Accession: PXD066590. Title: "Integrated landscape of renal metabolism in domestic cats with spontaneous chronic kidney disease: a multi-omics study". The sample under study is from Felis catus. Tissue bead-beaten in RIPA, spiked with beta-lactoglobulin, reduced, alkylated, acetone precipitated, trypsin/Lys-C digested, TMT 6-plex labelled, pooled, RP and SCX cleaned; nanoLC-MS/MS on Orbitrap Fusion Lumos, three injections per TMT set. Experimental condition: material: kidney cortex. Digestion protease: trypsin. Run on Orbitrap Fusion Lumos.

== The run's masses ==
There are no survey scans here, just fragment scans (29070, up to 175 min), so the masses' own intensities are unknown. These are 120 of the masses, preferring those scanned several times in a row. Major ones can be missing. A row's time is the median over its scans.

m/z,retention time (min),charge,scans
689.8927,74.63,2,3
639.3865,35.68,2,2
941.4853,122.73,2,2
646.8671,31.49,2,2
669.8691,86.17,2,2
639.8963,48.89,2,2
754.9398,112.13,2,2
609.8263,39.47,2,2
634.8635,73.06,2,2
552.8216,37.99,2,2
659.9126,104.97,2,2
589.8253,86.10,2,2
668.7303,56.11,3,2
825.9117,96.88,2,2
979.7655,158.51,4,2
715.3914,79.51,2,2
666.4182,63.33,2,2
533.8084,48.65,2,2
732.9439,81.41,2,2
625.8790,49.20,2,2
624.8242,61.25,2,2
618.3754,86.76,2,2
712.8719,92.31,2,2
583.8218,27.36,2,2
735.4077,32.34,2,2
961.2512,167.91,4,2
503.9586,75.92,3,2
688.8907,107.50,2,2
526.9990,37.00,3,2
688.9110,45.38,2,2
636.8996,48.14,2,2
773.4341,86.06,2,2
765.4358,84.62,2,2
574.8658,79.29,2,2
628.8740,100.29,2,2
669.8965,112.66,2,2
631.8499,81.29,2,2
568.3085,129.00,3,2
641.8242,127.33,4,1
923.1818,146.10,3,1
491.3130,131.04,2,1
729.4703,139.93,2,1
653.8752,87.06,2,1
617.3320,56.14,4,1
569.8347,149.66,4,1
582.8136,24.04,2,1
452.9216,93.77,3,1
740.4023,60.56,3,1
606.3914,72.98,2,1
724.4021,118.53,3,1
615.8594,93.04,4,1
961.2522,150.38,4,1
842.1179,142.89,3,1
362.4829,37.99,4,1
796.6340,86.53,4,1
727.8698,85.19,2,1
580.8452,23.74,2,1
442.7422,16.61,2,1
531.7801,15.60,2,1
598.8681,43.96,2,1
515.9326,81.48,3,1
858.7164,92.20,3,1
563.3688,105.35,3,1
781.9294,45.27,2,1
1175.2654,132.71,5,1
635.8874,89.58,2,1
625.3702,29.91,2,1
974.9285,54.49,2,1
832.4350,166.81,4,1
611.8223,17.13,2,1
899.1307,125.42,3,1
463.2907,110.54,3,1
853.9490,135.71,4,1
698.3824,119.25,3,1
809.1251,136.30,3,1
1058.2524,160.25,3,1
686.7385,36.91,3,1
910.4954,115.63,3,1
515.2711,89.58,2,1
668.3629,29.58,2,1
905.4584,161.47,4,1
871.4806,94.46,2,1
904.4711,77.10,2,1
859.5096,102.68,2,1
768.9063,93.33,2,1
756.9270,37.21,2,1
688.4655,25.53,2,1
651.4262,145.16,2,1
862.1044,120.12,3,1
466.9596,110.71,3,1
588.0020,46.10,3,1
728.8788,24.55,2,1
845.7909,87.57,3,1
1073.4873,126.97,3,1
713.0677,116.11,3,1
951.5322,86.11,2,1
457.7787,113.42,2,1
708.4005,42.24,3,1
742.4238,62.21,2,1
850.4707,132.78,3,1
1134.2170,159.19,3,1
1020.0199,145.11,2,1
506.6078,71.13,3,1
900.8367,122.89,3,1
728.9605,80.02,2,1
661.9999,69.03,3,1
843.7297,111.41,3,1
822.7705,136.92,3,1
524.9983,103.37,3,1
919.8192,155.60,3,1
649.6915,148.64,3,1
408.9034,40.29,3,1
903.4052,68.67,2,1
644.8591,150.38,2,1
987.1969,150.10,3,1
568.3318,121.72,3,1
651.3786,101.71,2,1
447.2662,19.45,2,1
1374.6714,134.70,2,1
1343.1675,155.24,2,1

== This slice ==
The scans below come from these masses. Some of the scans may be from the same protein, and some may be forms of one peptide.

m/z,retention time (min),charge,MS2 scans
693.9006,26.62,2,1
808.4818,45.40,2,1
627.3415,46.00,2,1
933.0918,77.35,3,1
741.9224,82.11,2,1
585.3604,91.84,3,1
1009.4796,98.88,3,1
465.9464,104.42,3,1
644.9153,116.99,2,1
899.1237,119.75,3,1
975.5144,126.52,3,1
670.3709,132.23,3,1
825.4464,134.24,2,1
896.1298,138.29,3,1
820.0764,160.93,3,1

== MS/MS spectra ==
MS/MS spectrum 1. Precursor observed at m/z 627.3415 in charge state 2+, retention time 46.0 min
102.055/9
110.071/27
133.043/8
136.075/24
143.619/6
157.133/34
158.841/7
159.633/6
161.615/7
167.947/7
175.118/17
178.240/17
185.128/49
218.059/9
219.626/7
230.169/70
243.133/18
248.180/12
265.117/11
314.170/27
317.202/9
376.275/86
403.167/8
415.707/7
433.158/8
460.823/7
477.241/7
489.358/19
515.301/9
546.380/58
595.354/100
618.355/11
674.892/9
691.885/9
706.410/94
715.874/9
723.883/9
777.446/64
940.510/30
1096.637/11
Assigned peaks:
| m/z | ion |
|---|---|
| 102.055 | imm(E) |
| 133.043 | imm(C(cam)) |
| 136.075 | imm(Y) |
| 157.133 | a2 |
| 185.128 | b2 |
| 218.059 | int C[Carbamidomethyl]G |
| 230.169 | intact tag |
| 243.133 | int LE |
| 314.170 | b3 |
| 376.275 | y1 |
| 489.358 | y2 |
| 546.380 | y3 |
| 706.410 | y4 |
| 777.446 | y5 |
| 940.510 | y6 |
First choice: ALEYAC[Carbamidomethyl]GIK[TMT6plex]
Estimated confidence: 99%
Source protein: Phospholysine phosphohistidine inorganic pyrophosphate phosphatase (LHPP, A0ABI7WQA4)

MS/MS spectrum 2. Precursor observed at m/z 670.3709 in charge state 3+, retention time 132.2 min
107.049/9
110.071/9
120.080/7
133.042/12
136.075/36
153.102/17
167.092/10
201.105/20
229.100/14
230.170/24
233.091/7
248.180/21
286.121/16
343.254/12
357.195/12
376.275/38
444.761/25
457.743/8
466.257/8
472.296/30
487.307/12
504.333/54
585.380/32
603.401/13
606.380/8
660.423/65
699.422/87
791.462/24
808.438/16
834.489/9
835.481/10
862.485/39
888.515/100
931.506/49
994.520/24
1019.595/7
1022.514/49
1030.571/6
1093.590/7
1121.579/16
Assigned peaks:
| m/z | ion |
|---|---|
| 133.042 | imm(C(cam)) |
| 136.075 | imm(Y) |
| 201.105 | int PM-CO |
| 229.100 | int PM |
| 230.170 | intact tag |
| 286.121 | int PMG |
| 343.254 | b1 |
| 376.275 | y1 |
| 444.761 | y6^2 |
| 472.296 | b2 |
| 487.307 | y2-NH3 |
| 504.333 | y2 |
| 585.380 | b3 |
| 603.401 | y3 |
| 660.423 | y4 |
| 699.422 | b4 |
| 791.462 | y5 |
| 834.489 | a5 |
| 862.485 | b5 |
| 888.515 | y6 |
| 994.520 | a6 |
| 1022.514 | b6 |
| 1093.590 | a7 |
| 1121.579 | b7 |
First choice: [TMT6plex]-LELNYC[Carbamidomethyl]VPMGVQK[TMT6plex]
Estimated confidence: 99%
Source protein: POTRA domain-containing protein (SAMM50, A0ABI7YF38)

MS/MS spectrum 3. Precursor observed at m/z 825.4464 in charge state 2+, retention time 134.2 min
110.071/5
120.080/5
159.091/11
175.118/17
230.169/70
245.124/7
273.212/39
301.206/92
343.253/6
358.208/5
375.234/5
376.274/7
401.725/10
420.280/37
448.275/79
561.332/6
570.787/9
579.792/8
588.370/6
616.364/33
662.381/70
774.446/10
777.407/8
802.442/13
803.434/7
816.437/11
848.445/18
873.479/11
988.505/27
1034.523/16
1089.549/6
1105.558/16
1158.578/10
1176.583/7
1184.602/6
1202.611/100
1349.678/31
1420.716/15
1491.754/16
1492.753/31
Assigned peaks:
| m/z | ion |
|---|---|
| 120.080 | imm(F) |
| 159.091 | imm(W) |
| 175.118 | y1 |
| 230.169 | intact tag |
| 245.124 | y2-NH3 |
| 273.212 | a1 |
| 301.206 | b1 |
| 358.208 | y3-NH3 |
| 375.234 | y3 |
| 420.280 | a2 |
| 448.275 | b2 |
| 561.332 | y5 |
| 588.370 | a4 |
| 616.364 | b4 |
| 662.381 | y6 |
| 774.446 | a5 |
| 777.407 | y7 |
| 802.442 | b5 |
| 816.437 | prec-H2O^2 |
| 848.445 | y8 |
| 873.479 | b6 |
| 988.505 | b7 |
| 1034.523 | y9 |
| 1089.549 | b8 |
| 1105.558 | y10 |
| 1158.578 | b9-H2O |
| 1176.583 | b9 |
| 1184.602 | y11-H2O |
| 1202.611 | y11 |
| 1349.678 | y12 |
First choice: [TMT6plex]-AFPAWADTSVLSR
Estimated confidence: 99%
Source protein: methylmalonate-semialdehyde dehydrogenase (CoA acylating) (ALDH6A1, A0ABI8AAA9)

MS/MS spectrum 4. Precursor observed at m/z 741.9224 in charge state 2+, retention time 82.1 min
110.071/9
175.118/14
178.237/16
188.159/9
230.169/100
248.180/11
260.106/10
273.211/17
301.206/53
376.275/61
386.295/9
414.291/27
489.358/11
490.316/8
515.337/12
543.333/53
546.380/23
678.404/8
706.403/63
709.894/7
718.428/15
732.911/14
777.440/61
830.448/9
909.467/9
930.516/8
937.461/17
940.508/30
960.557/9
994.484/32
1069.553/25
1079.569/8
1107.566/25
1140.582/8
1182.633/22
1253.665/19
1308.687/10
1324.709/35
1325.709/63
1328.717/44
Against scan 1, this peptide measures about 229.16 Da heavier. Shared peaks include that scan's y1, y2, y3 and y6. Shifted by that mass: that scan's b2 to 414.291, b3 to 543.333.
Assigned peaks:
| m/z | ion |
|---|---|
| 230.169 | intact tag |
| 273.211 | a1 |
| 301.206 | b1 |
| 376.275 | y1 |
| 386.295 | a2 |
| 414.291 | b2 |
| 489.358 | y2 |
| 515.337 | a3 |
| 543.333 | b3 |
| 546.380 | y3 |
| 732.911 | prec-H2O^2 |
| 777.440 | b5 |
| 909.467 | a6 |
| 937.461 | b6 |
| 940.508 | y6 |
| 994.484 | b7 |
| 1069.553 | y7 |
| 1079.569 | a8 |
| 1107.566 | b8 |
| 1182.633 | y8 |
First choice: [TMT6plex]-ALEYAC[Carbamidomethyl]GIK[TMT6plex]
Estimated confidence: 99%
Source protein: Phospholysine phosphohistidine inorganic pyrophosphate phosphatase (LHPP, A0ABI7WQA4)

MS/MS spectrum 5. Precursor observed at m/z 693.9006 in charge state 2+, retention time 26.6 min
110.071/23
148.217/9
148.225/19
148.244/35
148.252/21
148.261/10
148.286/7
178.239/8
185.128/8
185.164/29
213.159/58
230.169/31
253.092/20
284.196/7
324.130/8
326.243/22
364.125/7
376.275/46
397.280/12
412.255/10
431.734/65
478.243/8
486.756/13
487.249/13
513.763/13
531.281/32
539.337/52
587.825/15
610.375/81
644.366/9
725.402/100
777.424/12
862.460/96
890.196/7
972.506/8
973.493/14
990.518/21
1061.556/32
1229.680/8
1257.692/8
Assigned peaks:
| m/z | ion |
|---|---|
| 110.071 | imm(H) |
| 185.128 | int IA |
| 185.164 | a2 |
| 213.159 | b2 |
| 230.169 | intact tag |
| 253.092 | int HD |
| 324.130 | int HDA |
| 326.243 | b3 |
| 376.275 | y1 |
| 397.280 | b4 |
| 431.734 | y5^2 |
| 486.756 | y6-H2O^2 |
| 487.249 | y6-NH3^2 |
| 531.281 | y7^2 |
| 539.337 | y2 |
| 587.825 | y8^2 |
| 610.375 | y3 |
| 644.366 | y9^2 |
| 725.402 | y4 |
| 777.424 | b7 |
| 862.460 | y5 |
| 972.506 | y6-H2O |
| 973.493 | y6-NH3 |
| 990.518 | y6 |
| 1061.556 | y7 |
First choice: VLIAQHDAYK[TMT6plex]
Estimated confidence: 99%
Source protein: Electron transfer flavoprotein subunit alpha, mitochondrial (ETFA, A0ABI7Y222)

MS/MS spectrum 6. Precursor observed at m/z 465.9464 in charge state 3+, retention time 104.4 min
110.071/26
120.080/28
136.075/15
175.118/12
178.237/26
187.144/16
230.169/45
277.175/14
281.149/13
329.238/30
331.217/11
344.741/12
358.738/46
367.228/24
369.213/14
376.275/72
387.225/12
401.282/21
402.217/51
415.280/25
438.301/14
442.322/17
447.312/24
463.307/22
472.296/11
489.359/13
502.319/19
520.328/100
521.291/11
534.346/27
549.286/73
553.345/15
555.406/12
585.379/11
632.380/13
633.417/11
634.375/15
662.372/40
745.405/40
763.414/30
Assigned peaks:
| m/z | ion |
|---|---|
| 120.080 | imm(F) |
| 230.169 | intact tag |
| 376.275 | y1 |
| 402.217 | b2 |
| 463.307 | y2 |
| 502.319 | y3-H2O |
| 520.328 | y3 |
| 521.291 | a3 |
| 549.286 | b3 |
| 633.417 | y4 |
| 634.375 | a4 |
| 662.372 | b4 |
| 745.405 | b5-H2O |
| 763.414 | b5 |
First choice: [TMT6plex]-GDFITIGSK[TMT6plex]
Estimated confidence: 99%
Source protein: Acylglycerol kinase, mitochondrial (AGK, A0ABI7YVQ5)

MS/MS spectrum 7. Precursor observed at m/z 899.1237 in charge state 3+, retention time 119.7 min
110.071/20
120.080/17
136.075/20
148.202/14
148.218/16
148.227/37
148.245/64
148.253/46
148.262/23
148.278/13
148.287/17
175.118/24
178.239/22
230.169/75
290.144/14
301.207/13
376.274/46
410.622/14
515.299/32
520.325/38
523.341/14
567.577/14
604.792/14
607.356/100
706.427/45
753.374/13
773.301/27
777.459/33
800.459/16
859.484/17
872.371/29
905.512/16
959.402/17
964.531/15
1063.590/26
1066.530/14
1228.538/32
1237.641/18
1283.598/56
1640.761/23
Assigned peaks:
| m/z | ion |
|---|---|
| 110.071 | imm(H) |
| 136.075 | imm(Y) |
| 230.169 | intact tag |
| 376.274 | y1 |
| 520.325 | y3 |
| 607.356 | y4 |
| 706.427 | y5 |
| 773.301 | b6 |
| 777.459 | y6 |
| 872.371 | b7 |
| 905.512 | y7 |
| 959.402 | b8 |
| 1063.590 | y9 |
| 1228.538 | b11-H2O |
| 1237.641 | y11 |
First choice: YEHDDIVSTVSVLSSGTQAVSGSK[TMT6plex]
Estimated confidence: 90%
Source protein: Methylosome protein WDR77 (WDR77, A0ABI7YZT5)

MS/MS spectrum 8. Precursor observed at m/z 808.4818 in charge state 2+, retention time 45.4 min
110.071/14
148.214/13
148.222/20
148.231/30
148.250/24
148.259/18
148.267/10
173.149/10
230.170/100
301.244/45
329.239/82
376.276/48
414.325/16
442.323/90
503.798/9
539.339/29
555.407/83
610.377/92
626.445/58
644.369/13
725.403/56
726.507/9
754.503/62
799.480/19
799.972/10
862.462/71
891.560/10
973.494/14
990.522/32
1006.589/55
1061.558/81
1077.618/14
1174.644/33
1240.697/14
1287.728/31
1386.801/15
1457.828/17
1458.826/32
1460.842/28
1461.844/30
Relative to scan 5, this peptide measures about 229.16 Da heavier. Recurring here: that scan's y1, y2, y3, y4, y5, y6, y7 and y9^2. Moved by the same mass: scan 5's b2 to 442.323, b3 to 555.407, b4 to 626.445, b7 to 1006.589.
Assigned peaks:
| m/z | ion |
|---|---|
| 110.071 | imm(H) |
| 230.170 | intact tag |
| 301.244 | a1 |
| 329.239 | b1 |
| 376.276 | y1 |
| 414.325 | a2 |
| 442.323 | b2 |
| 503.798 | b7^2 |
| 539.339 | y2 |
| 555.407 | b3 |
| 610.377 | y3 |
| 626.445 | b4 |
| 644.369 | y9^2 |
| 725.403 | y4 |
| 726.507 | a5 |
| 754.503 | b5 |
| 799.480 | prec-H2O^2 |
| 799.972 | prec-NH3^2 |
| 862.462 | y5 |
| 891.560 | b6 |
| 973.494 | y6-NH3 |
| 990.522 | y6 |
| 1006.589 | b7 |
| 1061.558 | y7 |
| 1077.618 | b8 |
| 1174.644 | y8 |
| 1240.697 | b9 |
| 1287.728 | y9 |
First choice: [TMT6plex]-VLIAQHDAYK[TMT6plex]
Estimated confidence: 99%
Source protein: Electron transfer flavoprotein subunit alpha, mitochondrial (ETFA, A0ABI7Y222)

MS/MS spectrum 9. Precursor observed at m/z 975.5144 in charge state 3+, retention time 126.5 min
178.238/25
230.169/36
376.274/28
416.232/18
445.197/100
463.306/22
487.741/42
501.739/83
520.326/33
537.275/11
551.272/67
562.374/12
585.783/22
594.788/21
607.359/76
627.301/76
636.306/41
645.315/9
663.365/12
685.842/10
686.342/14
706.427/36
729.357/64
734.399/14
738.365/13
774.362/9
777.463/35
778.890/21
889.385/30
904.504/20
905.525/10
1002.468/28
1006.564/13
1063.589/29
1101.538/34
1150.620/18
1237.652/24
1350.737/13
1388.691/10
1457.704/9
Against scan 7, the neutral mass is about 229.17 Da heavier. The peaks in common include scan 7's y1, y3, y4, y5, y6, y7, y9 and y11. Shifted by that mass: scan 7's b6 to 1002.468, b7 to 1101.538.
Assigned peaks:
| m/z | ion |
|---|---|
| 230.169 | intact tag |
| 376.274 | y1 |
| 445.197 | b5^2 |
| 463.306 | y2 |
| 501.739 | b6^2 |
| 520.326 | y3 |
| 551.272 | b7^2 |
| 585.783 | b8-H2O^2 |
| 594.788 | b8^2 |
| 607.359 | y4 |
| 636.306 | b9-H2O^2 |
| 645.315 | b9^2 |
| 685.842 | b10-H2O^2 |
| 686.342 | b10-H2O^2 iso1 |
| 706.427 | y5 |
| 729.357 | b11-H2O^2 |
| 738.365 | b11^2 |
| 774.362 | b4 |
| 777.463 | y6 |
| 778.890 | b12-H2O^2 |
| 889.385 | b5 |
| 905.525 | y7 |
| 1002.468 | b6 |
| 1006.564 | y8 |
| 1063.589 | y9 |
| 1101.538 | b7 |
| 1150.620 | y10 |
| 1237.652 | y11 |
| 1350.737 | y12 |
| 1388.691 | b10 |
| 1457.704 | b11-H2O |
First choice: [TMT6plex]-YEHDDIVSTVSVLSSGTQAVSGSK[TMT6plex]
Estimated confidence: 99%
Source protein: Methylosome protein WDR77 (WDR77, A0ABI7YZT5)

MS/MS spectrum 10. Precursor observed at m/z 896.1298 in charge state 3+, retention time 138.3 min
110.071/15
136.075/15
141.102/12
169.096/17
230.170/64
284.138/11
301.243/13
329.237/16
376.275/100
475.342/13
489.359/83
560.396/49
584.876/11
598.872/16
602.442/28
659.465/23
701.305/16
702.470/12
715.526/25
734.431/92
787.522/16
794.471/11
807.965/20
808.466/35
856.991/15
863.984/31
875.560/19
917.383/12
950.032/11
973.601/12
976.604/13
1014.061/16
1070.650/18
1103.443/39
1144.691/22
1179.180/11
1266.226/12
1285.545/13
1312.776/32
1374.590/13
Assigned peaks:
| m/z | ion |
|---|---|
| 110.071 | imm(H) |
| 141.102 | int AP-CO |
| 169.096 | int AP |
| 230.170 | intact tag |
| 376.275 | y1 |
| 489.359 | y2 |
| 602.442 | y3 |
| 701.305 | b6 |
| 715.526 | y4 |
| 734.431 | y12-NH3^2 |
| 856.991 | y14^2 |
| 875.560 | y5 |
| 917.383 | b8 |
| 950.032 | y16^2 |
| 976.604 | y6 |
| 1103.443 | b10 |
| 1144.691 | y8 |
| 1285.545 | b12-H2O |
| 1312.776 | y10 |
| 1374.590 | b13 |
First choice: HMGFDISEGEVTAPAPATC[Carbamidomethyl]LILK[TMT6plex]
Estimated confidence: 99%
Source protein: Phospholysine phosphohistidine inorganic pyrophosphate phosphatase (LHPP, A0ABI7WQA4)

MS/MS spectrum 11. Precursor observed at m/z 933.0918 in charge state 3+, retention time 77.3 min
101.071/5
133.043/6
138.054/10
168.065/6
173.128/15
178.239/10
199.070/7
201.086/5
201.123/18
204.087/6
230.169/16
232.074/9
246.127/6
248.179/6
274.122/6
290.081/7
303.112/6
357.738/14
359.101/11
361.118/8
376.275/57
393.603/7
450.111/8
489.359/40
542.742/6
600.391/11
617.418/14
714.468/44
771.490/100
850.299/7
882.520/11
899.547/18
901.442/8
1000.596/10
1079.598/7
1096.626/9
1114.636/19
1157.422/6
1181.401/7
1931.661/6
Assigned peaks:
| m/z | ion |
|---|---|
| 101.071 | imm(Q) |
| 133.043 | imm(C(cam)) |
| 173.128 | a2 |
| 201.086 | int AE |
| 201.123 | b2 |
| 230.169 | intact tag |
| 232.074 | int AC[Carbamidomethyl] |
| 246.127 | int C[Carbamidomethyl]I-CO |
| 274.122 | int C[Carbamidomethyl]I |
| 290.081 | int EC[Carbamidomethyl] |
| 303.112 | int AAC[Carbamidomethyl] |
| 357.738 | y4^2 |
| 361.118 | int AEC[Carbamidomethyl] |
| 376.275 | y1 |
| 450.111 | int EC[Carbamidomethyl]C[Carbamidomethyl] |
| 489.359 | y2 |
| 600.391 | y3-NH3 |
| 617.418 | y3 |
| 714.468 | y4 |
| 771.490 | y5 |
| 850.299 | b7 |
| 882.520 | y6-NH3 |
| 899.547 | y6 |
| 1000.596 | y7 |
| 1096.626 | y8-H2O |
| 1114.636 | y8 |
| 1181.401 | b10 |
First choice: SLAEC[Carbamidomethyl]C[Carbamidomethyl]ESEDSAAC[Carbamidomethyl]INTQGPQLK[TMT6plex]
Estimated confidence: 99%
Source protein: Vitamin D-binding protein (GC, A0ABI7XRM3)

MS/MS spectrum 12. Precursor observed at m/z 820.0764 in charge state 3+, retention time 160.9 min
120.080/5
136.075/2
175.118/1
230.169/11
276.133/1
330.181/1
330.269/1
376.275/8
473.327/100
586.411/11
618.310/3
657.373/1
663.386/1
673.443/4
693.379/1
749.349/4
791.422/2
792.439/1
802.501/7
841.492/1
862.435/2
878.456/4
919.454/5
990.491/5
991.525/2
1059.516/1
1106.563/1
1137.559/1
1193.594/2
Assigned peaks:
| m/z | ion |
|---|---|
| 120.080 | imm(F) |
| 175.118 | y1 |
| 230.169 | intact tag |
| 276.133 | int GAF |
| 618.310 | b3 |
| 749.349 | b4 |
| 791.422 | y7 |
| 862.435 | b5 |
| 878.456 | y8 |
| 919.454 | b6 |
| 990.491 | b7 |
| 1106.563 | y10 |
| 1137.559 | b8 |
| 1193.594 | y11 |
First choice: [TMT6plex]-MEQMLGAFQSDLSSISSEIR
Estimated confidence: 99%
Source protein: Vacuolar protein sorting-associated protein 52 homolog (VPS52, M3W1E1)

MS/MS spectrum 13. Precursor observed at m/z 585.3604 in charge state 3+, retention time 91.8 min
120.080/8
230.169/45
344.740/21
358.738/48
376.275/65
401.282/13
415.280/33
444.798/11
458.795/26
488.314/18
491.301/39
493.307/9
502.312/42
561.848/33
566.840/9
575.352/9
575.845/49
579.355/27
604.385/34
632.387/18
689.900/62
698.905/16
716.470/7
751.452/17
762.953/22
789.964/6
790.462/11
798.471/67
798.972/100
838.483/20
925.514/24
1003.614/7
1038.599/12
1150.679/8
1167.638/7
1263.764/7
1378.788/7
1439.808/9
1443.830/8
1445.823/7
Assigned peaks:
| m/z | ion |
|---|---|
| 120.080 | imm(F) |
| 230.169 | intact tag |
| 358.738 | b2^2 |
| 376.275 | y1 |
| 415.280 | b3^2 |
| 458.795 | b4^2 |
| 491.301 | y2 |
| 493.307 | b5-H2O^2 |
| 502.312 | b5^2 |
| 566.840 | b6-H2O^2 |
| 575.845 | b6^2 |
| 579.355 | prec-H2O^3 |
| 604.385 | y3 |
| 632.387 | b7^2 |
| 689.900 | b8^2 |
| 716.470 | b2 |
| 751.452 | y4 |
| 838.483 | y5 |
| 925.514 | y6 |
| 1003.614 | b5 |
| 1038.599 | y7 |
| 1150.679 | b6 |
| 1167.638 | y8 |
| 1263.764 | b7 |
| 1378.788 | b8 |
First choice: [TMT6plex]-K[TMT6plex]ELSSFIDK[TMT6plex]
Estimated confidence: 99%
Source protein: Vitamin D-binding protein (GC, A0ABI7XRM3)

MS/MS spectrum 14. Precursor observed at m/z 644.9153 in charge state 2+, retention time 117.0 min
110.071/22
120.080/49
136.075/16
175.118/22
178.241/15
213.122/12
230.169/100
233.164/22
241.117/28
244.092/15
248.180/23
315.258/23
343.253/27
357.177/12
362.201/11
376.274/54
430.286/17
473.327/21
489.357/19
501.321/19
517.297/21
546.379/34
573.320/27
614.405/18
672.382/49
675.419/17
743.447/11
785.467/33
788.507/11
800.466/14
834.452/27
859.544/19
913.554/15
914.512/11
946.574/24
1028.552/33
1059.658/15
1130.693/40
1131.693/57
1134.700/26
Assigned peaks:
| m/z | ion |
|---|---|
| 230.169 | intact tag |
| 315.258 | a1 |
| 343.253 | b1 |
| 376.274 | y1 |
| 430.286 | b2 |
| 473.327 | a3 |
| 489.357 | y2 |
| 501.321 | b3 |
| 546.379 | y3 |
| 614.405 | b4 |
| 675.419 | y4 |
| 743.447 | b5 |
| 788.507 | y5 |
| 800.466 | b6 |
| 859.544 | y6 |
| 913.554 | b7 |
| 946.574 | y7 |
First choice: [TMT6plex]-LSALEGLK[TMT6plex]
Estimated confidence: 99%
Source protein: TPD52 like 2 (TPD52L2, A0ABI7WT49)

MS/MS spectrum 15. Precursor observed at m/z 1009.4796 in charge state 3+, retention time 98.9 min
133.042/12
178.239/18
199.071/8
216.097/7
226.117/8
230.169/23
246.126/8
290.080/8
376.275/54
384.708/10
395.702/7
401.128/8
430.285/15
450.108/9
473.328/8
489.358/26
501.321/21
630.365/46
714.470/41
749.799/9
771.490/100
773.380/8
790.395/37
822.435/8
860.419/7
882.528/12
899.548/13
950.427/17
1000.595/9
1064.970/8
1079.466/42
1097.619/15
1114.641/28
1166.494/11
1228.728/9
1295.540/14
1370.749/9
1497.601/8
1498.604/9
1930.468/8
Compared with scan 11, this peptide measures about 229.16 Da heavier. Recurring here: scan 11's y1, y2, y4, y5, y6, y7 and y8. Shifted by that mass: that scan's b2 to 430.285, b7 to 1079.466.
Assigned peaks:
| m/z | ion |
|---|---|
| 133.042 | imm(C(cam)) |
| 216.097 | int NT |
| 226.117 | int PQ |
| 230.169 | intact tag |
| 290.080 | int EC[Carbamidomethyl] |
| 376.275 | y1 |
| 430.285 | b2 |
| 450.108 | int EC[Carbamidomethyl]C[Carbamidomethyl] |
| 473.328 | a3 |
| 489.358 | y2 |
| 501.321 | b3 |
| 630.365 | b4 |
| 714.470 | y4 |
| 771.490 | y5 |
| 790.395 | b5 |
| 882.528 | y6-NH3 |
| 899.548 | y6 |
| 950.427 | b6 |
| 1000.595 | y7 |
| 1079.466 | b7 |
| 1097.619 | y8-NH3 |
| 1114.641 | y8 |
| 1166.494 | b8 |
| 1295.540 | b9 |
| 1497.601 | b11 |
| 1498.604 | b11 iso1 |
First choice: [TMT6plex]-SLAEC[Carbamidomethyl]C[Carbamidomethyl]ESEDSAAC[Carbamidomethyl]INTQGPQLK[TMT6plex]
Estimated confidence: 99%
Source protein: Vitamin D-binding protein (GC, A0ABI7XRM3)

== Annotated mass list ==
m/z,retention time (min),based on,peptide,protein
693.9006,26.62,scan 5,VLIAQHDAYK[TMT6plex],ETFA
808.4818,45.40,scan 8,[TMT6plex]-VLIAQHDAYK[TMT6plex],ETFA
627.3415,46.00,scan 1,ALEYAC[Carbamidomethyl]GIK[TMT6plex],LHPP
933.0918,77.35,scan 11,SLAEC[Carbamidomethyl]C[Carbamidomethyl]ESEDSAAC[Carbamidomethyl]INTQGPQLK[TMT6plex],Vitamin D-binding protein (A0ABI7XRM3)
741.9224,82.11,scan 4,[TMT6plex]-ALEYAC[Carbamidomethyl]GIK[TMT6plex],LHPP
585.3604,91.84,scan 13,[TMT6plex]-K[TMT6plex]ELSSFIDK[TMT6plex],Vitamin D-binding protein (A0ABI7XRM3)
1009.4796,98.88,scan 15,[TMT6plex]-SLAEC[Carbamidomethyl]C[Carbamidomethyl]ESEDSAAC[Carbamidomethyl]INTQGPQLK[TMT6plex],Vitamin D-binding protein (A0ABI7XRM3)
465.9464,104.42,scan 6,[TMT6plex]-GDFITIGSK[TMT6plex],AGK
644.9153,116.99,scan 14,[TMT6plex]-LSALEGLK[TMT6plex],TPD52L2
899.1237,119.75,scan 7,YEHDDIVSTVSVLSSGTQAVSGSK[TMT6plex],WDR77
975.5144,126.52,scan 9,[TMT6plex]-YEHDDIVSTVSVLSSGTQAVSGSK[TMT6plex],WDR77
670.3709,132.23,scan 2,[TMT6plex]-LELNYC[Carbamidomethyl]VPMGVQK[TMT6plex],SAMM50
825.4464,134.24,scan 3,[TMT6plex]-AFPAWADTSVLSR,ALDH6A1
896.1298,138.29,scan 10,HMGFDISEGEVTAPAPATC[Carbamidomethyl]LILK[TMT6plex],LHPP
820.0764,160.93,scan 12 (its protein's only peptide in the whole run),[TMT6plex]-MEQMLGAFQSDLSSISSEIR,VPS52 (rests on one peptide)

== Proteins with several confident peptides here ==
- Scans 1, 4 and 10: 2 peptides of Phospholysine phosphohistidine inorganic pyrophosphate phosphatase (LHPP, A0ABI7WQA4). These scans cover residues 70-92 and 175-183 of its 342 residues.
- Scans 11, 13 and 15: 2 peptides of Vitamin D-binding protein (GC, A0ABI7XRM3). These scans cover residues 371-402 of its 474 residues.